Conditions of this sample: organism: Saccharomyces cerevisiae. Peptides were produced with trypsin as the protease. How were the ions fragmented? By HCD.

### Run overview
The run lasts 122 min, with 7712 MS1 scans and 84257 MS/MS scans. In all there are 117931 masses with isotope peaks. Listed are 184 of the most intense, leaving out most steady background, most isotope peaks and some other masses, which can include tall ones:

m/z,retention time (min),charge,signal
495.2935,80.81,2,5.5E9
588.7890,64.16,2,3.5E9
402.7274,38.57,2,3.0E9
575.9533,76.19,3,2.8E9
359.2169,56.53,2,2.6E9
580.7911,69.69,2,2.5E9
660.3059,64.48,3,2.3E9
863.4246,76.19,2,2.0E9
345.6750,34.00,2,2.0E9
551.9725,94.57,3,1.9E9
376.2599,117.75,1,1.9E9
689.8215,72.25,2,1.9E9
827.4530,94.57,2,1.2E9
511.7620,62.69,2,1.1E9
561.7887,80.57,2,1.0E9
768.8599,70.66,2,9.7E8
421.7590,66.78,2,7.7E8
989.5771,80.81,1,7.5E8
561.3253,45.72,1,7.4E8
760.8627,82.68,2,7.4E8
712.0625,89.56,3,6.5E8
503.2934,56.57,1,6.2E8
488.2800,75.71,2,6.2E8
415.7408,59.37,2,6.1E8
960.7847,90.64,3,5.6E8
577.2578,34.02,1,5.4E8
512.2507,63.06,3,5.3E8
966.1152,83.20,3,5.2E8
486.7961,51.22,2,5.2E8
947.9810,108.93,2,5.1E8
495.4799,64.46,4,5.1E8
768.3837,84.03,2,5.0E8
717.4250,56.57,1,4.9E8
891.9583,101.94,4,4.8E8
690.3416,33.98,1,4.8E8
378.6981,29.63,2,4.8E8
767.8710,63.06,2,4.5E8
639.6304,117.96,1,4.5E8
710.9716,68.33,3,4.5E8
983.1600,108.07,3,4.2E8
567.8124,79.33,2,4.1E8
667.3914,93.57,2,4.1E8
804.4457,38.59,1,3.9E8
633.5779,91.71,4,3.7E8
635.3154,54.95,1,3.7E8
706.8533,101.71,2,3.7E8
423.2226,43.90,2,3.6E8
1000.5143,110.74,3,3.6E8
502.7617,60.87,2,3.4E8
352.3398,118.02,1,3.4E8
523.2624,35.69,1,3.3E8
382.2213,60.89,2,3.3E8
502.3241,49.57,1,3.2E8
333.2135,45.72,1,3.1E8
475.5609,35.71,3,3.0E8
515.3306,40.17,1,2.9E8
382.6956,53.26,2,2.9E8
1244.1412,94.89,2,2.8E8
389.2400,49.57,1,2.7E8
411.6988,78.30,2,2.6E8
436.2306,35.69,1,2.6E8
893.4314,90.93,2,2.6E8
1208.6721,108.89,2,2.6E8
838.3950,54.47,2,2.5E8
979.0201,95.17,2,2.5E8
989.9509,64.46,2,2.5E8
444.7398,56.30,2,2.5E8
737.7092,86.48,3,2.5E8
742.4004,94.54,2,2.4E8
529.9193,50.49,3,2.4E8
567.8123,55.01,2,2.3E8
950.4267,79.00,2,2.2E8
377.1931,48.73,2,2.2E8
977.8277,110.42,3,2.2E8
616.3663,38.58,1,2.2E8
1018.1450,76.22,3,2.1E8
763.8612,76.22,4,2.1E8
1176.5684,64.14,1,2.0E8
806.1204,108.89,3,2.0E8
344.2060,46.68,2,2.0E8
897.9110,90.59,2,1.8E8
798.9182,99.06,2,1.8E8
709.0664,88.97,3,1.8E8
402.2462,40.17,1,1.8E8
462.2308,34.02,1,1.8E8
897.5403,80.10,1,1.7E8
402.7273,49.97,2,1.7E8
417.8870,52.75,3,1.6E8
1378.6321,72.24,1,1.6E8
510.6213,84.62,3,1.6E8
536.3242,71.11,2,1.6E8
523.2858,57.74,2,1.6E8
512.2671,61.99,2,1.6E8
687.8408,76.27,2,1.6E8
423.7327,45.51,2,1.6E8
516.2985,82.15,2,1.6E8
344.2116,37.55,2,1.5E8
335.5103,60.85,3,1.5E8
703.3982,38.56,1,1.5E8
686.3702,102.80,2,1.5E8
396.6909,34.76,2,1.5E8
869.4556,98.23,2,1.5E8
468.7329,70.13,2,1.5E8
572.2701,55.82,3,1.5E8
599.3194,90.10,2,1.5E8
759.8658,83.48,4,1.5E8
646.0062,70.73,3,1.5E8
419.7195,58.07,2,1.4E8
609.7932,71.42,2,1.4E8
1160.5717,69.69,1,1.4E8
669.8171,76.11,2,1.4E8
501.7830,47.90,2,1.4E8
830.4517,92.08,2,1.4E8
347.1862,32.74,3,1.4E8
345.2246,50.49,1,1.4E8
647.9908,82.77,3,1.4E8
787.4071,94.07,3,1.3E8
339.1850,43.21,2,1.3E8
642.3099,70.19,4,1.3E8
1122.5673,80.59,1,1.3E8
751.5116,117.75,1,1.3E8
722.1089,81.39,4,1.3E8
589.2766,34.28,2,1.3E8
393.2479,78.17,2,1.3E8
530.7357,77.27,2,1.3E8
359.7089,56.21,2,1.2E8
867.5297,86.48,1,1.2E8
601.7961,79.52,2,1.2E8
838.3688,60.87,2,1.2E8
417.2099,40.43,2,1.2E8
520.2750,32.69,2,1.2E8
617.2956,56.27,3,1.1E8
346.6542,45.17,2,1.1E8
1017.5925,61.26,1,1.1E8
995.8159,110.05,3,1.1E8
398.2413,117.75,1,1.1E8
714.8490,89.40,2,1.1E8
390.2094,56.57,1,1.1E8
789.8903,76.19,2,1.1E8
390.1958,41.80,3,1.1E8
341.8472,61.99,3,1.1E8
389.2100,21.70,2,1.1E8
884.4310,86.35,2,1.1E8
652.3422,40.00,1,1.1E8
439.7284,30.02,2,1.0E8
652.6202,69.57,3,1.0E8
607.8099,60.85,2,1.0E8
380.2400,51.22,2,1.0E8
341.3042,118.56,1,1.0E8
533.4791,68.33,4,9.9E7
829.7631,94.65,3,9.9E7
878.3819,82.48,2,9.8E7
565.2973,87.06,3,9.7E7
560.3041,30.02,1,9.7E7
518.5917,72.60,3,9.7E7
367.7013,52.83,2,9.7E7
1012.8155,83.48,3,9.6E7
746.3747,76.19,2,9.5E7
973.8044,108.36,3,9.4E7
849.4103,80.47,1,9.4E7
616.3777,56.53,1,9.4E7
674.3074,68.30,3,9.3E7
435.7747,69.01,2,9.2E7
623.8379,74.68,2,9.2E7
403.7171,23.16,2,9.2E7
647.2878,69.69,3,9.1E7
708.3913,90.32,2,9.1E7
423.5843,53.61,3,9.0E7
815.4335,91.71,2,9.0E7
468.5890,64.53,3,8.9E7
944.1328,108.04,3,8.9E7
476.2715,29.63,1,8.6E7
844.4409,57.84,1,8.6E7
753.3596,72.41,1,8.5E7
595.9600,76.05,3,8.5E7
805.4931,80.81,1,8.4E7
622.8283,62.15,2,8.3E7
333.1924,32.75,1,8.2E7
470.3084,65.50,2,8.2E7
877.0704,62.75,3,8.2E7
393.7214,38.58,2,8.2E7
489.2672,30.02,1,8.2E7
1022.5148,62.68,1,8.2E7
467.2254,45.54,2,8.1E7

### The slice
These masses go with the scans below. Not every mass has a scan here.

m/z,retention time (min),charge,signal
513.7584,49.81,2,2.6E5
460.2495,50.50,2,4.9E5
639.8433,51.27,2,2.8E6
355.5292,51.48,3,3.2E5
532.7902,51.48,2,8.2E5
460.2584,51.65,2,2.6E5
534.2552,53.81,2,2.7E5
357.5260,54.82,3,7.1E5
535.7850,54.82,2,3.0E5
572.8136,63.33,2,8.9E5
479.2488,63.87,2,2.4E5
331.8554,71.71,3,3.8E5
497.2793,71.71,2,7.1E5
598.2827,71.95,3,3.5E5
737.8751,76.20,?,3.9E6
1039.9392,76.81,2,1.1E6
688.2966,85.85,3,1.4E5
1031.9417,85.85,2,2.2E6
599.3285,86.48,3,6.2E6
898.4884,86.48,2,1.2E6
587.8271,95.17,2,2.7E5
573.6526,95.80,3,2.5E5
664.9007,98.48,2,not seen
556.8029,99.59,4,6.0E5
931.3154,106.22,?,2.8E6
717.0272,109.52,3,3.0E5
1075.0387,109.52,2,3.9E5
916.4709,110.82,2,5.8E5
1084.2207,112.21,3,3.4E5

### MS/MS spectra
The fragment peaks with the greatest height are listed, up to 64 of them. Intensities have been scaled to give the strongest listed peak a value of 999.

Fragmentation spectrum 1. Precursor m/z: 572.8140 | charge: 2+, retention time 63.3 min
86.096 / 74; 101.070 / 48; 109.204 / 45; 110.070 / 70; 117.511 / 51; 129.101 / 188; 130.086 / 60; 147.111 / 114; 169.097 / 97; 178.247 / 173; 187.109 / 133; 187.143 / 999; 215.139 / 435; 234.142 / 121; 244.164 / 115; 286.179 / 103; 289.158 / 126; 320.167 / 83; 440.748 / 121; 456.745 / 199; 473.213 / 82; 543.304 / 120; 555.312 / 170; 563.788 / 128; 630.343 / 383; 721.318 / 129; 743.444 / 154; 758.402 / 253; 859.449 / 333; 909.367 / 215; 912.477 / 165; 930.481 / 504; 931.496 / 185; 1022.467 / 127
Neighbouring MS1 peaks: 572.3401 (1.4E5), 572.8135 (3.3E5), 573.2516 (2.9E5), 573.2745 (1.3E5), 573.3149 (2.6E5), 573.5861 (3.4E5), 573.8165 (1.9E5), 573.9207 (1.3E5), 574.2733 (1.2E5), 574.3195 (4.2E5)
Leading candidate: TLATGAPLDASK
Chance of being right: 99%
Fragment annotation:
a2: 187.143
y10: 930.481
b2: 215.139
y6: 630.343
y9: 859.449
y8: 758.402
y10-H2O++: 456.745
y1-H2O: 129.101
y10-H2O: 912.477
y2: 234.142
y1: 147.111
b3: 286.179
int AP: 169.097
imm. L/I: 86.096
y1-NH3: 130.086

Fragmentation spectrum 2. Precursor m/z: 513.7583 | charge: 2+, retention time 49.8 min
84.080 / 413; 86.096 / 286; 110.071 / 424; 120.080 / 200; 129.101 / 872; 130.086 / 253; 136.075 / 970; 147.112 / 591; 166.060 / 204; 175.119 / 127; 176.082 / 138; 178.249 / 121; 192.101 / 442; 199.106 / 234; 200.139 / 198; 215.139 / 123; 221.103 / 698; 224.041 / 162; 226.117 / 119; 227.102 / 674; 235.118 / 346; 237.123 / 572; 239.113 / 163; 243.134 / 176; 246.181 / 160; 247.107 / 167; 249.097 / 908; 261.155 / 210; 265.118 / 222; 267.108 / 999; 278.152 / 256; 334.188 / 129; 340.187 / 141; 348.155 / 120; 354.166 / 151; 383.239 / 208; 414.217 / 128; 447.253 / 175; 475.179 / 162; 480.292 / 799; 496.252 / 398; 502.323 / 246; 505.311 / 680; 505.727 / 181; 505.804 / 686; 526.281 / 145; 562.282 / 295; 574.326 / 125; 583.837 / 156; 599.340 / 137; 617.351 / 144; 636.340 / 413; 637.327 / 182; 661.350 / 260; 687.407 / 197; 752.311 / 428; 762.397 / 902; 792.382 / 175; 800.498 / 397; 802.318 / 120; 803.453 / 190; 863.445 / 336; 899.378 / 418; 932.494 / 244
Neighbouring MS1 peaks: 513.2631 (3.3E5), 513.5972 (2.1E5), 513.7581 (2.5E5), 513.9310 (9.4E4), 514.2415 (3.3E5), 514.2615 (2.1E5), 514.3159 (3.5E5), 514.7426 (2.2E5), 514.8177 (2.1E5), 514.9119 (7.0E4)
Leading candidate: YTTVDSVNK
Chance of being right: 99%
Fragment annotation:
imm. Y: 136.075
y7: 762.397
y1-H2O: 129.101
y1: 147.112
a2: 237.123
imm. K-NH3: 84.080
y8: 863.445
y5: 562.282
y6: 661.350
y1-NH3: 130.086
b2: 265.118
y2: 261.155
y4: 447.253
b2-H2O: 247.107
b3-H2O: 348.155
Apparently also in the isolation window: EHPEIESVHPHVK, charge 3, m/z 513.26; its peaks: y2 246.181, b2 267.108, y3 383.239, y4 480.292, y5 617.351, y7 803.453, y8 932.494

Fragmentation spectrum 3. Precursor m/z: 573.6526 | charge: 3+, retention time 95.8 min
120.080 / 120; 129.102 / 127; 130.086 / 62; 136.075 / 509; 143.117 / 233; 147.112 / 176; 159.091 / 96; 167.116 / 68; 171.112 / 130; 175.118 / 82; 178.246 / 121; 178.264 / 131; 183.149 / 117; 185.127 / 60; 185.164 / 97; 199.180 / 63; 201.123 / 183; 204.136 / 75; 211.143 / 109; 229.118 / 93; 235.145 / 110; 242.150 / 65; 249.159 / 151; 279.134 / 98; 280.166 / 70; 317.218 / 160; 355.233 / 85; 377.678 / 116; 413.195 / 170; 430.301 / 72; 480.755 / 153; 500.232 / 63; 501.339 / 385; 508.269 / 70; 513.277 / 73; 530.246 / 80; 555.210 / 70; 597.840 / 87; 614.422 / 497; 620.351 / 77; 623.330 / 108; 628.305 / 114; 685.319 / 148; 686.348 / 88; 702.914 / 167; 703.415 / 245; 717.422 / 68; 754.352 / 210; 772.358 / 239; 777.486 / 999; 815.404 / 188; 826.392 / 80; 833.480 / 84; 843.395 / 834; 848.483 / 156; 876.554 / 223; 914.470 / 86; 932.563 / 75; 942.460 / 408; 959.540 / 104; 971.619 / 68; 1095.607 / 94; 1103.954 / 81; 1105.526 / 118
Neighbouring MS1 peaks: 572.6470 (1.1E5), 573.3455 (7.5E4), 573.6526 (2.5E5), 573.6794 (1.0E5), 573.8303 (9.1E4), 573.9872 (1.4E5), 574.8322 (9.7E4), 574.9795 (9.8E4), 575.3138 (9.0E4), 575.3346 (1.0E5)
Leading candidate: NRLEN(deam)GSAVYLALGLK
Chance of being right: 95%
Fragment annotation:
y7: 777.486
b8: 843.395
imm. Y: 136.075
y6: 614.422
b9: 942.460
y5: 501.339
b7: 772.358
int AV-CO: 143.117
y8: 876.554
b7-H2O: 754.352
a8: 815.404
y1: 147.112
b8-H2O++: 413.195
y3: 317.218
b6: 685.319
int AV: 171.112
y1-H2O: 129.102
b10: 1105.526
b7-H2O++: 377.678
b5: 628.305
a9: 914.470
int LALG: 355.233
b4: 513.277
y4: 430.301
int ALG: 242.150
y1-NH3: 130.086
int LA: 185.127

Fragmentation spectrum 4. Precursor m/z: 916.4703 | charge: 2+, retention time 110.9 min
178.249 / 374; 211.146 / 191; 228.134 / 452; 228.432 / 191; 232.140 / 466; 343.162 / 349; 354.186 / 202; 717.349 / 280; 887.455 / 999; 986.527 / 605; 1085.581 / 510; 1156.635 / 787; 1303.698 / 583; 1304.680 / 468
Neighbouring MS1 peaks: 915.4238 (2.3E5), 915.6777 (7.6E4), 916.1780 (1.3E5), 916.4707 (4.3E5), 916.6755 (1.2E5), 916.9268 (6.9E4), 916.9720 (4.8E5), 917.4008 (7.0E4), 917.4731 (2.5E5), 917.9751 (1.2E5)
Leading candidate: NLDWFAVVGILQEN(deam)GR
Chance of being right: 99%
Fragment annotation:
y8: 887.455
y11: 1156.635
y9: 986.527
y12: 1303.698
y10: 1085.581
y2: 232.140
b2: 228.134
b3: 343.162
y6: 717.349

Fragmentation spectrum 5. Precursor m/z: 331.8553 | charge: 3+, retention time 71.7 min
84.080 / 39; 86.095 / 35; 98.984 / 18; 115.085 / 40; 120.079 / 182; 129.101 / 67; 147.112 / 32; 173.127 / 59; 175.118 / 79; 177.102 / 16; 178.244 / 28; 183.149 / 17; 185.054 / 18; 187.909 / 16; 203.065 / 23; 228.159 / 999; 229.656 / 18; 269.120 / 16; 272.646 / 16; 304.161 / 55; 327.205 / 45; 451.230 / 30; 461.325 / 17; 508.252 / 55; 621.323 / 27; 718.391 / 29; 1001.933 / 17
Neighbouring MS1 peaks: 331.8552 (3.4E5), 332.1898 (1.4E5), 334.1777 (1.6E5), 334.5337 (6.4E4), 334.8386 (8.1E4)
Leading candidate: FKPLGFER
Chance of being right: 99%
Fragment annotation:
imm. F: 120.079
y1: 175.118
y2: 304.161
y4: 508.252
imm. K-NH3: 84.080
imm. L/I: 86.095
y3: 451.230
y6: 718.391
y5: 621.323

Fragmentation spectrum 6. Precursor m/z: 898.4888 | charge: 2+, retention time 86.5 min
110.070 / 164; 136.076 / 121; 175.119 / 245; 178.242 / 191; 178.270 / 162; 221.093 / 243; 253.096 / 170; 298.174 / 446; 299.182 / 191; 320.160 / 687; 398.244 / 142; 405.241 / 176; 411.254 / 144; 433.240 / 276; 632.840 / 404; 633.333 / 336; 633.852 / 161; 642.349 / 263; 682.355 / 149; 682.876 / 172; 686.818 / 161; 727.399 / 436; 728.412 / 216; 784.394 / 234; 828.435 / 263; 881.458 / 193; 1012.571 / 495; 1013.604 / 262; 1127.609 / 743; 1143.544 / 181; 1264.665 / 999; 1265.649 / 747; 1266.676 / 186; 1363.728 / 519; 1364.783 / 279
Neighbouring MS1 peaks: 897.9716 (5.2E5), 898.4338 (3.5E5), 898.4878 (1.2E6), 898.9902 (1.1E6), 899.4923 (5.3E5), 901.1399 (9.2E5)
Leading candidate: YGVIVHDIATPNLIDR
Chance of being right: 99%
Fragment annotation:
y11: 1264.665
y10: 1127.609
b3: 320.160
y12: 1363.728
y9: 1012.571
y6: 727.399
y11++: 632.840
b4: 433.240
y1: 175.119
b2: 221.093
b7: 784.394
imm. H: 110.070
imm. Y: 136.076

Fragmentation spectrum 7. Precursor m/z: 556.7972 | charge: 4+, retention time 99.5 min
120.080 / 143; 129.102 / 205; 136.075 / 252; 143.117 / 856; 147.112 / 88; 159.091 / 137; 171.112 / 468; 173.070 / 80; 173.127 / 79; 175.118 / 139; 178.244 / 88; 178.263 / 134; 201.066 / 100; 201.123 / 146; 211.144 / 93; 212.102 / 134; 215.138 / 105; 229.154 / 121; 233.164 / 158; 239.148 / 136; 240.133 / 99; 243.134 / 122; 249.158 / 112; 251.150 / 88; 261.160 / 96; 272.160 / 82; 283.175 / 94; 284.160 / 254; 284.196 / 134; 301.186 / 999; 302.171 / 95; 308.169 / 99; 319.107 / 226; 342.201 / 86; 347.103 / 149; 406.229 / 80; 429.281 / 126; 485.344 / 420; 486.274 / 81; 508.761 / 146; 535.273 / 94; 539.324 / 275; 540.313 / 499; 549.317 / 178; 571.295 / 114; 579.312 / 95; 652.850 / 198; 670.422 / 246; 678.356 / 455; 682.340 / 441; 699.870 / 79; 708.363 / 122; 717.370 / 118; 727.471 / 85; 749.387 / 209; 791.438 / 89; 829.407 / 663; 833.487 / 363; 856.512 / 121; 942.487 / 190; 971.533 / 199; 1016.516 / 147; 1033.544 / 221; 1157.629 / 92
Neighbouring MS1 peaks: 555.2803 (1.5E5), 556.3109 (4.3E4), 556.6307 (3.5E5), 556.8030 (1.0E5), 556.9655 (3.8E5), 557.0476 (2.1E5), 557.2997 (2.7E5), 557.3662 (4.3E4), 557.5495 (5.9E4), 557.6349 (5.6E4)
Leading candidate: LHGLQELEFWDEEIPIKK
Chance of being right: 99%
Fragment annotation:
b6: 678.356
y4: 485.344
y1-H2O: 129.102
y8: 971.533
y10++: 652.850
b5: 549.317
imm. F: 120.080
imm. W: 159.091
y11-H2O++: 708.363
y7: 856.512
y11++: 717.370
b3: 308.169
y9++: 579.312
y9: 1157.629
b7: 791.438
y1: 147.112
b2: 251.150
y6: 727.471
y8++: 486.274

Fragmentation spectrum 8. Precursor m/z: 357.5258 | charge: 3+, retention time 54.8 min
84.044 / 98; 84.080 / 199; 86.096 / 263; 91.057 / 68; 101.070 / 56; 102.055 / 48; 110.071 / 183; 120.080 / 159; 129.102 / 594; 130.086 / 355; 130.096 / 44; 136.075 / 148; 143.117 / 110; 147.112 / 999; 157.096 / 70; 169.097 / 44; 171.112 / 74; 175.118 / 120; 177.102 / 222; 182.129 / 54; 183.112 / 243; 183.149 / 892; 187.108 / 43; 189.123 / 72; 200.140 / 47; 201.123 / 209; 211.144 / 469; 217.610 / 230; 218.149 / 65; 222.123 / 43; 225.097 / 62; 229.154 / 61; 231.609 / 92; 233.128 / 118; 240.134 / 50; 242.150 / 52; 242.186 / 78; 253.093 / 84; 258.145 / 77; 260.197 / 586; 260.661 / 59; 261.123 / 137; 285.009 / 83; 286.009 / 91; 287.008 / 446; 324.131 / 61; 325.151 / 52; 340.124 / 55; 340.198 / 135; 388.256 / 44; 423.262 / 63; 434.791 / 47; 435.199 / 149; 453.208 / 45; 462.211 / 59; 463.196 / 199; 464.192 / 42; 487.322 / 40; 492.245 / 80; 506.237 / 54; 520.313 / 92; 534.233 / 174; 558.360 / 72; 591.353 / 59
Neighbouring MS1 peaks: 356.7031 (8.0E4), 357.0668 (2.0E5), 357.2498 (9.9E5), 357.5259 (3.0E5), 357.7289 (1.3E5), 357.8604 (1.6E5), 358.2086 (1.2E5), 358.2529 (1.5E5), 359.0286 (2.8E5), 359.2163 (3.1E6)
Leading candidate: QVDHAPYLK
Chance of being right: 99%
Fragment annotation:
y1: 147.112
y1-H2O: 129.102
y2: 260.197
y1-NH3: 130.086
imm. L/I: 86.096
b4-NH3: 463.196
imm. K-NH3: 84.080
imm. H: 110.071
b5-NH3: 534.233
imm. Y: 136.075
imm. Q-NH3: 84.044
b4-H2O++: 231.609
y4: 520.313
y2-H2O: 242.186
y3: 423.262
int DHA: 324.131
b4-H2O: 462.211
y5: 591.353
y4++: 260.661
a1: 101.070
b3-H2O: 325.151
a2: 200.140

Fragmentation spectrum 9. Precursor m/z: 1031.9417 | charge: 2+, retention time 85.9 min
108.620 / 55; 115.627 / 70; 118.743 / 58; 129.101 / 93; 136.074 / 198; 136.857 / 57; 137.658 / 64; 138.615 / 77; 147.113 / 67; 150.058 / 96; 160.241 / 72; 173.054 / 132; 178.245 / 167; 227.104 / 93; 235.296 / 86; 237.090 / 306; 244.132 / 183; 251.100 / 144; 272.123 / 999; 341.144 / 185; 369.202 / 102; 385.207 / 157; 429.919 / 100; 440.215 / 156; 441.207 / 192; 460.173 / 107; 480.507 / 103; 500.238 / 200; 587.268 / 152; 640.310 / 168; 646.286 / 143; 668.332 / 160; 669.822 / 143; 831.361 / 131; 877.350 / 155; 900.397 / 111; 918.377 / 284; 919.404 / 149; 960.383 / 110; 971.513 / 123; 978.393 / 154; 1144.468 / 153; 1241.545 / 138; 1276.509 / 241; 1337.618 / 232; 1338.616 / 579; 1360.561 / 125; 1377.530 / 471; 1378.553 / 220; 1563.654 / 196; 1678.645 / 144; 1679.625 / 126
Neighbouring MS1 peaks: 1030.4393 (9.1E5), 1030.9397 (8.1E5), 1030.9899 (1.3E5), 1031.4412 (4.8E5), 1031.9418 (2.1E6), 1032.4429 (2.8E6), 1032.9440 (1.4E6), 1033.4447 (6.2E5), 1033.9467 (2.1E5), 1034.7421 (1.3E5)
Leading candidate: DGVLDSVTDQDSKDSTYSM
Chance of being right: 99%
Fragment annotation:
b3: 272.123
y12: 1377.530
y2: 237.090
y8: 918.377
y11: 1276.509
b5: 500.238
imm. Y: 136.074
y14: 1563.654
a3: 244.132
b7-H2O: 668.332
b4: 385.207
y10-NH3: 1144.468
b6: 587.268
y15: 1678.645
int YS: 251.100
b2: 173.054
y7: 831.361
y1: 150.058

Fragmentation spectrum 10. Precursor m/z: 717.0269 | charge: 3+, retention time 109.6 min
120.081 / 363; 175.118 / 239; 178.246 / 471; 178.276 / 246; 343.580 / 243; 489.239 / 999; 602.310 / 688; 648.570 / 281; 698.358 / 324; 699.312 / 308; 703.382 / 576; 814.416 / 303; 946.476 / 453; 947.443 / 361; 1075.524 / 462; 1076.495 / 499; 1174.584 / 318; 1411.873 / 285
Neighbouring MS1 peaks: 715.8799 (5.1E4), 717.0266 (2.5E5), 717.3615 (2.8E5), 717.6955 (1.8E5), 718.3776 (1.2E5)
Leading candidate: ETLFEELLVEDQTLAQDR
Chance of being right: 90%
Fragment annotation:
y4: 489.239
y6: 703.382
y9: 1075.524
y8: 946.476
imm. F: 120.081
y10: 1174.584
y7-NH3: 814.416
y1: 175.118

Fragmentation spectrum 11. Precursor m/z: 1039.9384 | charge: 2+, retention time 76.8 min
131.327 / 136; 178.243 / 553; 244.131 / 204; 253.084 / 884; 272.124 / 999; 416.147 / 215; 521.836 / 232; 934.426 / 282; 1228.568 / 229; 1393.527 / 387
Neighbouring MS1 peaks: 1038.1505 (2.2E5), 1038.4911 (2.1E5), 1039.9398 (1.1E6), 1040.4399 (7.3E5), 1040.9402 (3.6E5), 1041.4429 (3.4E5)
Compared with scan 9, this peptide measures about 15.99 Da heavier. Recurring here: that scan's b3. Moved by the same mass: scan 9's y2 to 253.084, y12 to 1393.527.
Leading candidate: DGVLDSVTDQDSKDSTYSM(ox)
Chance of being right: 60%
Could also be: something unlisted, 40%
Fragment annotation:
b3: 272.124
y2: 253.084
y12: 1393.527
y3: 416.147
a3: 244.131

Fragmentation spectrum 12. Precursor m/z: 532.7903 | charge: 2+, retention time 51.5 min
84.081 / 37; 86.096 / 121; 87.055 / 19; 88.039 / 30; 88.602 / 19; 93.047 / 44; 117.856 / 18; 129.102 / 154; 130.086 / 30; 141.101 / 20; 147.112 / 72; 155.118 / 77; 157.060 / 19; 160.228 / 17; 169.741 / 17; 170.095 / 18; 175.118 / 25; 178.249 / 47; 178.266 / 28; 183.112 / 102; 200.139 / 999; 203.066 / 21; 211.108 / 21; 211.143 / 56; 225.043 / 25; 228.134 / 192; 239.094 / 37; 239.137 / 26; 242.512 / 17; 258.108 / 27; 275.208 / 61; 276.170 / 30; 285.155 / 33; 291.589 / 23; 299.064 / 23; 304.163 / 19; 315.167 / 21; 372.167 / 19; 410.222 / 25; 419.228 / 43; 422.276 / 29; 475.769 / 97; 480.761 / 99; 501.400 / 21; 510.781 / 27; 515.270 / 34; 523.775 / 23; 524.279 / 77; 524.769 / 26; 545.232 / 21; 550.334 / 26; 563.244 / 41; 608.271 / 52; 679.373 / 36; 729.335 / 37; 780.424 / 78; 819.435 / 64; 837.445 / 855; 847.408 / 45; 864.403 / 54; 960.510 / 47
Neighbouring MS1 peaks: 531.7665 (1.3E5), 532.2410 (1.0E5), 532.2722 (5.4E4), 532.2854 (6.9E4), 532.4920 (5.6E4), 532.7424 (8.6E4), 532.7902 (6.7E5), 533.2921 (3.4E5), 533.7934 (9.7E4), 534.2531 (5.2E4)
Leading candidate: NIGTEQFKK
Chance of being right: 99%
Fragment annotation:
a2: 200.139
y7: 837.445
b2: 228.134
y1-H2O: 129.102
imm. L/I: 86.096
y8++: 475.769
y6: 780.424
p-NH3++: 524.279
y1: 147.112
y7-H2O: 819.435
y2: 275.208
y7++: 419.228
imm. K-NH3: 84.081
y5: 679.373
b3: 285.155
int FK: 276.170
y1-NH3: 130.086
y3: 422.276
int EQ: 258.108
y4: 550.334
y7-H2O++: 410.222
b2-NH3: 211.108
a1: 87.055

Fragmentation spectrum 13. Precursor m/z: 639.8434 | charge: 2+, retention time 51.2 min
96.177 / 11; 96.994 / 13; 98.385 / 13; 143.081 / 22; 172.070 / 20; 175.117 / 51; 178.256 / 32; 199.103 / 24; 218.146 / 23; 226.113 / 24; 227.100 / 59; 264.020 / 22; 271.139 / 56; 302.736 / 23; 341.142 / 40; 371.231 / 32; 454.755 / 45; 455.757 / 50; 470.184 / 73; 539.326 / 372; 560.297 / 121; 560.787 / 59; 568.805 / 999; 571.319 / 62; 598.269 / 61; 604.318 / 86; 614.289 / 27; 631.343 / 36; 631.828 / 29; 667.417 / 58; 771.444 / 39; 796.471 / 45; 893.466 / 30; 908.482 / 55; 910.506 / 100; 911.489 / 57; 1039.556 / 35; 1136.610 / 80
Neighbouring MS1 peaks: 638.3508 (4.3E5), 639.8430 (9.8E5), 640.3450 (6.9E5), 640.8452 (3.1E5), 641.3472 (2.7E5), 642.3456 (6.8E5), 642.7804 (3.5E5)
Leading candidate: AAPENEKPAPVR
Chance of being right: 99%
Fragment annotation:
y10++: 568.805
y5: 539.326
y10-NH3++: 560.297
y8: 910.506
y11++: 604.318
y10: 1136.610
int PENE: 470.184
int PE: 227.100
y6: 667.417
y1: 175.117
y8++: 455.757
y7: 796.471
int PEN: 341.142
p-NH3++: 631.343
y9: 1039.556
b2: 143.081

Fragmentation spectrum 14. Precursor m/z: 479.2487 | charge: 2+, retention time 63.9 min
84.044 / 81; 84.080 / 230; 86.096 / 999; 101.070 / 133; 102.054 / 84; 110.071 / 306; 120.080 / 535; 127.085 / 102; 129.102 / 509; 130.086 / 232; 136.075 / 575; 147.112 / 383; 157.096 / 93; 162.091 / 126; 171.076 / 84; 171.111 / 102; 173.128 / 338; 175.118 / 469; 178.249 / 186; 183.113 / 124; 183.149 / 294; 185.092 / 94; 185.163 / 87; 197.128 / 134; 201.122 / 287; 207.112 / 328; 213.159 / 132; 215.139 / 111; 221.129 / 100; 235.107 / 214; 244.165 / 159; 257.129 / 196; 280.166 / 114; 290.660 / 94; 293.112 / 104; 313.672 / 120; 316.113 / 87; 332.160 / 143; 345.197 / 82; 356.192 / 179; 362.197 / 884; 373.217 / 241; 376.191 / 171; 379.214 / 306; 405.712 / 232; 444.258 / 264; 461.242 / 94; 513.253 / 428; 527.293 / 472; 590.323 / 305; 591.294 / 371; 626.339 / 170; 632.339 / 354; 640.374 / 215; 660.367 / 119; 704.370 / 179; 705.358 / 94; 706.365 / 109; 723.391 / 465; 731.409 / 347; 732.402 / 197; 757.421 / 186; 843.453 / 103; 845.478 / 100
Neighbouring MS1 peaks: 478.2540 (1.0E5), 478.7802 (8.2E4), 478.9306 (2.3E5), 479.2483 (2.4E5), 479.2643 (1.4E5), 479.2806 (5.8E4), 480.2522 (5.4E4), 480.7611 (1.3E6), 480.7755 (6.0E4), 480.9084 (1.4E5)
Leading candidate: FSPIHSNR
Chance of being right: 99%
Fragment annotation:
imm. L/I: 86.096
y6++: 362.197
imm. F: 120.080
y1: 175.118
y6: 723.391
y4: 513.253
a2: 207.112
imm. H: 110.071
y7++: 405.712
b2: 235.107
y4++: 257.129
y3: 376.191
y5: 626.339
b3: 332.160
y5++: 313.672
y6-NH3: 706.365

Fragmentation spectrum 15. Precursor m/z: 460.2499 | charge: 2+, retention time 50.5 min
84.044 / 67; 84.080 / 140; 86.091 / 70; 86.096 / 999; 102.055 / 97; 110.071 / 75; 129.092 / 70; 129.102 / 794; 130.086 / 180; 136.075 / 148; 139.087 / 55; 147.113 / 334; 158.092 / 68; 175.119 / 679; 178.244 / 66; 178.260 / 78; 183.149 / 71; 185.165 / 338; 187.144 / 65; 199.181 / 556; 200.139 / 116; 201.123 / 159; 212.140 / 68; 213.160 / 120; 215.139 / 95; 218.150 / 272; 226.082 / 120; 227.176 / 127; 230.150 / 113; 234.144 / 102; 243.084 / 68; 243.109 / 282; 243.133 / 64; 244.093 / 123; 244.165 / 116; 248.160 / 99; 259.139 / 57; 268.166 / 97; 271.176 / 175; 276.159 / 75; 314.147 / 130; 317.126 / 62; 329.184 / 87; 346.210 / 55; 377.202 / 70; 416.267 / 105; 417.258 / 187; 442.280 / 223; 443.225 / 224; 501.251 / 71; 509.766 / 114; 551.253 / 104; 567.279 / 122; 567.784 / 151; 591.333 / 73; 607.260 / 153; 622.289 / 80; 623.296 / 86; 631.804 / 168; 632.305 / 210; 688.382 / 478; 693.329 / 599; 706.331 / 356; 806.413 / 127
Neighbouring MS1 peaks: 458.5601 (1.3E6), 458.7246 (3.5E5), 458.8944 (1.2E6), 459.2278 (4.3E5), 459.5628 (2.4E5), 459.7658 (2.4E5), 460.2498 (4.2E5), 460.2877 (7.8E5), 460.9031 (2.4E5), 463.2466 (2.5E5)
Leading candidate: LIAAC[+71.0371]ETK
Chance of being right: 90%
Fragment annotation:
imm. L/I: 86.096
y1-H2O: 129.102
y6: 693.329
a2: 199.181
y1: 147.113
y1-NH3: 130.086
imm. K-NH3: 84.080
b2: 227.176
y7: 806.413
y2-H2O: 230.150
y4: 551.253
y2: 248.160
imm. E: 102.055
y5: 622.289
y3: 377.202
imm. E-H2O: 84.044

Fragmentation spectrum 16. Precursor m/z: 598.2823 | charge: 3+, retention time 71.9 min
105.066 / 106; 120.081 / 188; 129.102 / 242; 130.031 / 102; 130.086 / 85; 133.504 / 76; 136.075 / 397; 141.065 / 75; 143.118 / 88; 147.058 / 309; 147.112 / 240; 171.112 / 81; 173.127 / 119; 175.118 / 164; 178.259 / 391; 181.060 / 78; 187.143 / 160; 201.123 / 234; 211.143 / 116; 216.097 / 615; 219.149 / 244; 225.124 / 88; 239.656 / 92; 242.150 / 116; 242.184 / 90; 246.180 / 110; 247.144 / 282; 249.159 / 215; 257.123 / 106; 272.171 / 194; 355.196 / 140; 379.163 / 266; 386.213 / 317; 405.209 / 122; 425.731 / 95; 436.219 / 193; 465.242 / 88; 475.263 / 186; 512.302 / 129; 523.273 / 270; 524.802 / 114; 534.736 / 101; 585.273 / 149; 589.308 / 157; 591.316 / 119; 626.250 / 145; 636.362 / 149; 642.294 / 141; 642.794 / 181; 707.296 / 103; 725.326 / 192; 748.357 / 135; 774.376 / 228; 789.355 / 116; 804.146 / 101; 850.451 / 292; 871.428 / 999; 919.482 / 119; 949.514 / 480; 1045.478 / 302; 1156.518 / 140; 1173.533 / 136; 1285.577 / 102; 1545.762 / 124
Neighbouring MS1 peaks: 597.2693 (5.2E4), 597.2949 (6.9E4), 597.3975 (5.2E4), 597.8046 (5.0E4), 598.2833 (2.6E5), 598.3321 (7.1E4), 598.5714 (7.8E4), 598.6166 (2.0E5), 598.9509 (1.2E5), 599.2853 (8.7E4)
Leading candidate: SQYLQQC[+71.0371]PFDEHVK
Chance of being right: 90%
Fragment annotation:
y7: 871.428
b2: 216.097
imm. Y: 136.075
y8: 1045.478
b3: 379.163
y1-H2O: 129.102
y1: 147.112
y6: 774.376
y7++: 436.219
int PFDEHV: 725.326
imm. F: 120.081
y10-H2O++ 13C: 642.794
y10-H2O++: 642.294
y9: 1173.533
b6: 748.357
int QYL: 405.209
y2: 246.180
y1-NH3: 130.086

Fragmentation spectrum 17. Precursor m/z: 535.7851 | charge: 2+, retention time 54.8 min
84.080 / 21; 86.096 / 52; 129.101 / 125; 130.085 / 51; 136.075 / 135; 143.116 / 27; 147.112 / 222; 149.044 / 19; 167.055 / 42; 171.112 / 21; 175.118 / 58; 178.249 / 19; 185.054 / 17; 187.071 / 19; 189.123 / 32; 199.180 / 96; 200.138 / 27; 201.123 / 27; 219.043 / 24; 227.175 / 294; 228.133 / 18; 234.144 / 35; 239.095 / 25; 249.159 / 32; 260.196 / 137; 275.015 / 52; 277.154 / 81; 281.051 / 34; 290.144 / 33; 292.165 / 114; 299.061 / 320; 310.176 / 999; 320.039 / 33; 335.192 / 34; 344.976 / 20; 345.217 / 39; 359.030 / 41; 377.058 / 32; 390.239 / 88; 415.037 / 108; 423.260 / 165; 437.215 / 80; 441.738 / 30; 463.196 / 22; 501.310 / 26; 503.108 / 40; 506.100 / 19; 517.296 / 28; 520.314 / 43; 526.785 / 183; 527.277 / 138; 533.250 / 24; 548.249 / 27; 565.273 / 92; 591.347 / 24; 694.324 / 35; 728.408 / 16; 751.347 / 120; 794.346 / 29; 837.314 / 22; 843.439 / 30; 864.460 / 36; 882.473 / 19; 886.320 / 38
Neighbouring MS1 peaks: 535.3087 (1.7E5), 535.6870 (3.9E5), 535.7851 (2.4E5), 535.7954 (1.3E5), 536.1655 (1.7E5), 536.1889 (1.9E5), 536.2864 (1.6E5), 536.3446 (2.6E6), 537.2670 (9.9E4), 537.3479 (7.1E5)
The same neutral mass as scan 8, at another charge and at about the same time. Recurring here: that scan's y1, y2, y3, y4 and y5.
Leading candidate: QVDHAPYLK
Chance of being right: 99%
Fragment annotation:
y1: 147.112
p-H2O++: 526.785
y3: 423.260
p-NH3++: 527.277
y2: 260.196
imm. Y: 136.075
y1-H2O: 129.101
imm. L/I: 86.096
y1-NH3: 130.085
y4: 520.314
y7: 843.439
b7-NH3: 794.346
a2: 200.138
y5: 591.347
b5-H2O: 533.250
b4-NH3: 463.196
imm. K-NH3: 84.080
b2: 228.133
y6: 728.408

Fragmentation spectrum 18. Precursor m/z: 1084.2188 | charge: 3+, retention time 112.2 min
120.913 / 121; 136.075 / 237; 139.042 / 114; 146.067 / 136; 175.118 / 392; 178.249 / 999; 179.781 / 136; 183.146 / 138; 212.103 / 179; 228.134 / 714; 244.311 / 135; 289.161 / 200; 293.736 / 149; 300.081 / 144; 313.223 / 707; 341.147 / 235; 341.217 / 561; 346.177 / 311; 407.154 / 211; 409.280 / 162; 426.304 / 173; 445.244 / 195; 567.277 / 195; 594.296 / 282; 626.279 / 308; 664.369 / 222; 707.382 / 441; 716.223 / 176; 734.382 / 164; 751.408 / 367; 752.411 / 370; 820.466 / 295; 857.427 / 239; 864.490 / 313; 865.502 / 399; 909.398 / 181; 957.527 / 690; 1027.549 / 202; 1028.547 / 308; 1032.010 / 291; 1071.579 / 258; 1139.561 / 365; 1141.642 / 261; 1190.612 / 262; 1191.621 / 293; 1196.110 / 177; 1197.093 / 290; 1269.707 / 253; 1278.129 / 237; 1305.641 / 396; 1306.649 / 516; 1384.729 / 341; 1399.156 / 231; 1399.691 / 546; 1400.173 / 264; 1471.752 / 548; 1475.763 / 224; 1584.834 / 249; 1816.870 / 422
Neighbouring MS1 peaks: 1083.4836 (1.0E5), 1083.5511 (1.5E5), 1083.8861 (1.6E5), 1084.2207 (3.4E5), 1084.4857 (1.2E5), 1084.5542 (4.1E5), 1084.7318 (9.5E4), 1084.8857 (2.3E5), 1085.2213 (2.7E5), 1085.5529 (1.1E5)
Leading candidate: IGGLINEYLTDDSFQLSDQAIHLLFSANR
Chance of being right: 99%
Fragment annotation:
b3: 228.134
a4: 313.223
y8: 957.527
b4: 341.217
y13: 1471.752
y6: 707.382
y1: 175.118
y20++: 1139.561
y12: 1384.729
y7: 820.466
y5: 594.296
y10: 1141.642
y11: 1269.707
y14: 1584.834
imm. Y: 136.075
y24++: 1399.156
int NEY: 407.154
y2: 289.161
y21++: 1196.110

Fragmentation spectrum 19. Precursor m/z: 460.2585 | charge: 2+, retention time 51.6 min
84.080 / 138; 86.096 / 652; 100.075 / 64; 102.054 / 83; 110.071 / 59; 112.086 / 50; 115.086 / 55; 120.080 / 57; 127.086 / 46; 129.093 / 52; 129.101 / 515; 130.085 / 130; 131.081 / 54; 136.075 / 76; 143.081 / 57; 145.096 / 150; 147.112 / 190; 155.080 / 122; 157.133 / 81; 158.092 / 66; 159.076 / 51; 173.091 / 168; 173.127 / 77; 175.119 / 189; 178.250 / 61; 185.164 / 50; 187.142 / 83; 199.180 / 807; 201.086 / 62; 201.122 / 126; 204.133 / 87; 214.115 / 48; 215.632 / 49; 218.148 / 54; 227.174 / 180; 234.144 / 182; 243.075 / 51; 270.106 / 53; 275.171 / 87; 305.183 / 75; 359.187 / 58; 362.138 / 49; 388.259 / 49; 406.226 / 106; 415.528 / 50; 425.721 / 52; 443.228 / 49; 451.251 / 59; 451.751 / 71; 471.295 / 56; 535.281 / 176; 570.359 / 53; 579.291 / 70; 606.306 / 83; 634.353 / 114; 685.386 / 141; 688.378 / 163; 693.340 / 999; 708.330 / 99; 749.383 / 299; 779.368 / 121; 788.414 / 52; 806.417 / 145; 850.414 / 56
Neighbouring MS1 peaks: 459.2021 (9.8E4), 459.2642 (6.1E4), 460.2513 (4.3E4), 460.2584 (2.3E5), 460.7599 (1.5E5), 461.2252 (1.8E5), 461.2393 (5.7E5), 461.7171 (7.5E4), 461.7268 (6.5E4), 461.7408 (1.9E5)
Leading candidate: LLSAETASK
Chance of being right: 99%
Fragment annotation:
y7: 693.340
a2: 199.180
imm. L/I: 86.096
y1-H2O: 129.101
y1: 147.112
y2: 234.144
b2: 227.174
y5: 535.281
int TA: 173.091
int TA-CO: 145.096
y8: 806.417
imm. K-NH3: 84.080
y1-NH3: 130.085
int LS: 201.122
int TA-H2O: 155.080
y4: 406.226
imm. E: 102.054
y6: 606.306
int LS-CO: 173.127
y3: 305.183
p-NH3++: 451.751
int AE: 201.086
p-H2O++: 451.251
int SA-CO: 131.081
y8-H2O: 788.414
int SA: 159.076

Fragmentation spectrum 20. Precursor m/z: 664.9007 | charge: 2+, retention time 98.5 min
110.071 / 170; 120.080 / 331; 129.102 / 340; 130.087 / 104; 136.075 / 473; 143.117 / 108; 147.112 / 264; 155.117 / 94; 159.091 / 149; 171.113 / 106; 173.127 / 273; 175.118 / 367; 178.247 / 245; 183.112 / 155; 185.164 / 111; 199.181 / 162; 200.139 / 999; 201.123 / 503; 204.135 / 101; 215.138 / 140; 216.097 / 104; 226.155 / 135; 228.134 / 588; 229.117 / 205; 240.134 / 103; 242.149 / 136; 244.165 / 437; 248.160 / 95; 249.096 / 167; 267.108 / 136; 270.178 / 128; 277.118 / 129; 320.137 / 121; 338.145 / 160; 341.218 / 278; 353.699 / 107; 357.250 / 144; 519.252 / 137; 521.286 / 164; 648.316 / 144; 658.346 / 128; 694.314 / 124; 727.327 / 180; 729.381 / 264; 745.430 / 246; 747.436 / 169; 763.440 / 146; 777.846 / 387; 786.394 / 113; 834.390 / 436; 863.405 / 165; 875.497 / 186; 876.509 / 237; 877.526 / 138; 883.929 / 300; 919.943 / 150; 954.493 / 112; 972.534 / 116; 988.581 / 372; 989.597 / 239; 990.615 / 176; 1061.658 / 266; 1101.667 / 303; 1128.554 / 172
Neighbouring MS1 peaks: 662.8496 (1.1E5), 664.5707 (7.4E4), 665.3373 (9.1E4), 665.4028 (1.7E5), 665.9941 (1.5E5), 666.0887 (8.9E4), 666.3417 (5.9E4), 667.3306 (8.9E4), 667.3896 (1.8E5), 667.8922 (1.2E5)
Leading candidate: NILLQYNIIPK
Chance of being right: 99%
Fragment annotation:
a2: 200.139
b2: 228.134
imm. Y: 136.075
y2: 244.165
y8: 988.581
y1-H2O: 129.102
y9: 1101.667
b3: 341.218
y1: 147.112
b6: 745.430
y7: 875.497
y6: 747.436
y3: 357.250
int LQYN: 519.252
y2-H2O: 226.155
y1-NH3: 130.087

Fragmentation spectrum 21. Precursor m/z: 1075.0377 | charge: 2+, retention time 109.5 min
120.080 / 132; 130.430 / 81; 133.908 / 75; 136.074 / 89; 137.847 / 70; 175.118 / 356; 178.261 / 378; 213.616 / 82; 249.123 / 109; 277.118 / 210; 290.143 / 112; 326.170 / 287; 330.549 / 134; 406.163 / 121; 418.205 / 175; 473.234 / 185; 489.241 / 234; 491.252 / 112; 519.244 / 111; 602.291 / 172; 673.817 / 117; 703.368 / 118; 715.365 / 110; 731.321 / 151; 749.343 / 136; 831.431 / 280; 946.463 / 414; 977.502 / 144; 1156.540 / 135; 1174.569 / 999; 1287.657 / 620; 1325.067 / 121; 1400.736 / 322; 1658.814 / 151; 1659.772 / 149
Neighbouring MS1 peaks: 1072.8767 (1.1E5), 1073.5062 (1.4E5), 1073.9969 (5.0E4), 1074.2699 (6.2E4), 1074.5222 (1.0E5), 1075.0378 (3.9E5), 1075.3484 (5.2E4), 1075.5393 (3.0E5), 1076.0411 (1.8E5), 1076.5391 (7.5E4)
The same neutral mass as scan 10, in a different charge state and at about the same time. Shared peaks include scan 10's y1, y4, y6, y8 and y10.
Leading candidate: ETLFEELLVEDQTLAQDR
Chance of being right: 99%
Fragment annotation:
y10: 1174.569
y11: 1287.657
y8: 946.463
y1: 175.118
y12: 1400.736
b3-H2O: 326.170
y7: 831.431
y4: 489.241
int FE: 277.118
b4-H2O: 473.234
y3: 418.205
b5-H2O: 602.291
b6-H2O: 731.321
y14: 1658.814
b6: 749.343
y10-H2O: 1156.540
imm. F: 120.080
int FEE: 406.163
y6: 703.368
b4: 491.252
y2: 290.143
int LFEE: 519.244
int FE-CO: 249.123

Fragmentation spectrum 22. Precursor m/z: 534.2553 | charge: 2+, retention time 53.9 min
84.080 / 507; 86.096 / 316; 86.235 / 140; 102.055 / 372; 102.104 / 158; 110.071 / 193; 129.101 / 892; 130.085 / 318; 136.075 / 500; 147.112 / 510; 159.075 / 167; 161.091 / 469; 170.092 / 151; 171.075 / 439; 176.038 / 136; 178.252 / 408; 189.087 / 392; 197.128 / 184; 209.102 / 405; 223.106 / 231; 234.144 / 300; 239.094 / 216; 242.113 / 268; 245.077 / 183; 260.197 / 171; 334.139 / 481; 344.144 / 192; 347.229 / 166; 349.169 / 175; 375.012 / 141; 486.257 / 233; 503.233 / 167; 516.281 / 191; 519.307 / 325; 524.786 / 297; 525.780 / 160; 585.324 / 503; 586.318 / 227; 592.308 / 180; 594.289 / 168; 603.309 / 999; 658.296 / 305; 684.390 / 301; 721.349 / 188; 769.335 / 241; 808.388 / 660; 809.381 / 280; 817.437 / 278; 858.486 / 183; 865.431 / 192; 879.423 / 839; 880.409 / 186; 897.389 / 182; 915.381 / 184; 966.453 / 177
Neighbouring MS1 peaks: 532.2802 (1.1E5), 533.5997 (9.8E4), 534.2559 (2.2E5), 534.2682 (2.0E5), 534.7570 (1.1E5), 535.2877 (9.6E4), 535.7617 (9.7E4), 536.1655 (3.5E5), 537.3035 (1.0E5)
Leading candidate: TSASENMSLK
Chance of being right: 99%
Fragment annotation:
y1-H2O: 129.101
y8: 879.423
y7: 808.388
y1: 147.112
imm. K-NH3: 84.080
a2: 161.091
b2-H2O: 171.075
b2: 189.087
imm. E: 102.055
y1-NH3: 130.085
imm. L/I: 86.096
b3-H2O: 242.113
y6: 721.349
y5: 592.308
y9: 966.453
y2: 260.197
y3: 347.229

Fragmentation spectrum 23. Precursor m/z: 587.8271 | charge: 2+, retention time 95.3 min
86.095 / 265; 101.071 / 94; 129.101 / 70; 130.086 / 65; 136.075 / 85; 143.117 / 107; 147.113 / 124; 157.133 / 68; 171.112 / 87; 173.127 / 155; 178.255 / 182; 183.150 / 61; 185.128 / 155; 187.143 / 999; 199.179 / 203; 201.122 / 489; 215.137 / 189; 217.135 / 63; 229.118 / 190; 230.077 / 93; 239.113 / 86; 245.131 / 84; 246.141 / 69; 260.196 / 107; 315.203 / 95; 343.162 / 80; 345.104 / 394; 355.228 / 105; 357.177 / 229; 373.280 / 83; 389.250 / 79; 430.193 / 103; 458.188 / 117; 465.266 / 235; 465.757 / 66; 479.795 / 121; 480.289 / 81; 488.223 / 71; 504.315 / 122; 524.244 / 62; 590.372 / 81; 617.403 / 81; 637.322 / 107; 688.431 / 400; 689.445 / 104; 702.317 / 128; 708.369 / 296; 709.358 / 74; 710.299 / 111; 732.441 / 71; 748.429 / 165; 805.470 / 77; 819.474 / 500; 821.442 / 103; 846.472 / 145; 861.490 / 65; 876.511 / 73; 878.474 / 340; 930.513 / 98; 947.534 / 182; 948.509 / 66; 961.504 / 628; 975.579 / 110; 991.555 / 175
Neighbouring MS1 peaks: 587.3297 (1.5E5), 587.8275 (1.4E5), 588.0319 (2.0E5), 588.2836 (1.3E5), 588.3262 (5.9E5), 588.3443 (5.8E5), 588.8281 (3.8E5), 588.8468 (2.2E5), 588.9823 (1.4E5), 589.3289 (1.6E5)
Leading candidate: TLNNDIMLIK
Chance of being right: 98%
Fragment annotation:
a2: 187.143
imm. L/I: 86.095
b2: 215.137
y7: 846.472
y1: 147.113
y4: 504.315
y2: 260.196
y3: 373.280
y5: 617.403
int NDI: 343.162
y1-H2O: 129.101
y1-NH3: 130.086
Apparently also in the isolation window: DLQMVSLTLR, charge 2, m/z 588.33; its peaks: b2 229.118, b3 357.177, y3 389.250, y6 688.431, y7 819.474, y8 947.534

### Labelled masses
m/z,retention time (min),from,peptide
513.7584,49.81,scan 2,YTTVDSVNK
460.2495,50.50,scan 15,LIAAC[+71.0371]ETK
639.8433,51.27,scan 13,AAPENEKPAPVR
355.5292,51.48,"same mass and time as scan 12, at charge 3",NIGTEQFKK
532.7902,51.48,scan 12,NIGTEQFKK
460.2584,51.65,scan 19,LLSAETASK
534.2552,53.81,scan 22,TSASENMSLK
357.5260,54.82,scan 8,QVDHAPYLK
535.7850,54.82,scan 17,QVDHAPYLK
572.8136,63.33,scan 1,TLATGAPLDASK
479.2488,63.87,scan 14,FSPIHSNR
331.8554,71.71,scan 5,FKPLGFER
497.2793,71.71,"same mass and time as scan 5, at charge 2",FKPLGFER
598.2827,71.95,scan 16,SQYLQQC[+71.0371]PFDEHVK
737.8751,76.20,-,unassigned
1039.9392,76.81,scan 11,DGVLDSVTDQDSKDSTYSM(ox) (uncertain)
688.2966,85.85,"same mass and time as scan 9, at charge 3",DGVLDSVTDQDSKDSTYSM
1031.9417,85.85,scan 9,DGVLDSVTDQDSKDSTYSM
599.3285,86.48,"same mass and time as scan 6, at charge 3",YGVIVHDIATPNLIDR
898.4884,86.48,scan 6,YGVIVHDIATPNLIDR
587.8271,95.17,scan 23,TLNNDIMLIK
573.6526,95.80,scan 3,NRLEN(deam)GSAVYLALGLK
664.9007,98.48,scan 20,NILLQYNIIPK
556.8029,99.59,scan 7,LHGLQELEFWDEEIPIKK
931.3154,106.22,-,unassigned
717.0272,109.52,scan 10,ETLFEELLVEDQTLAQDR
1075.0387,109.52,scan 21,ETLFEELLVEDQTLAQDR
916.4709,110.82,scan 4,NLDWFAVVGILQEN(deam)GR
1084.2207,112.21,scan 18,IGGLINEYLTDDSFQLSDQAIHLLFSANR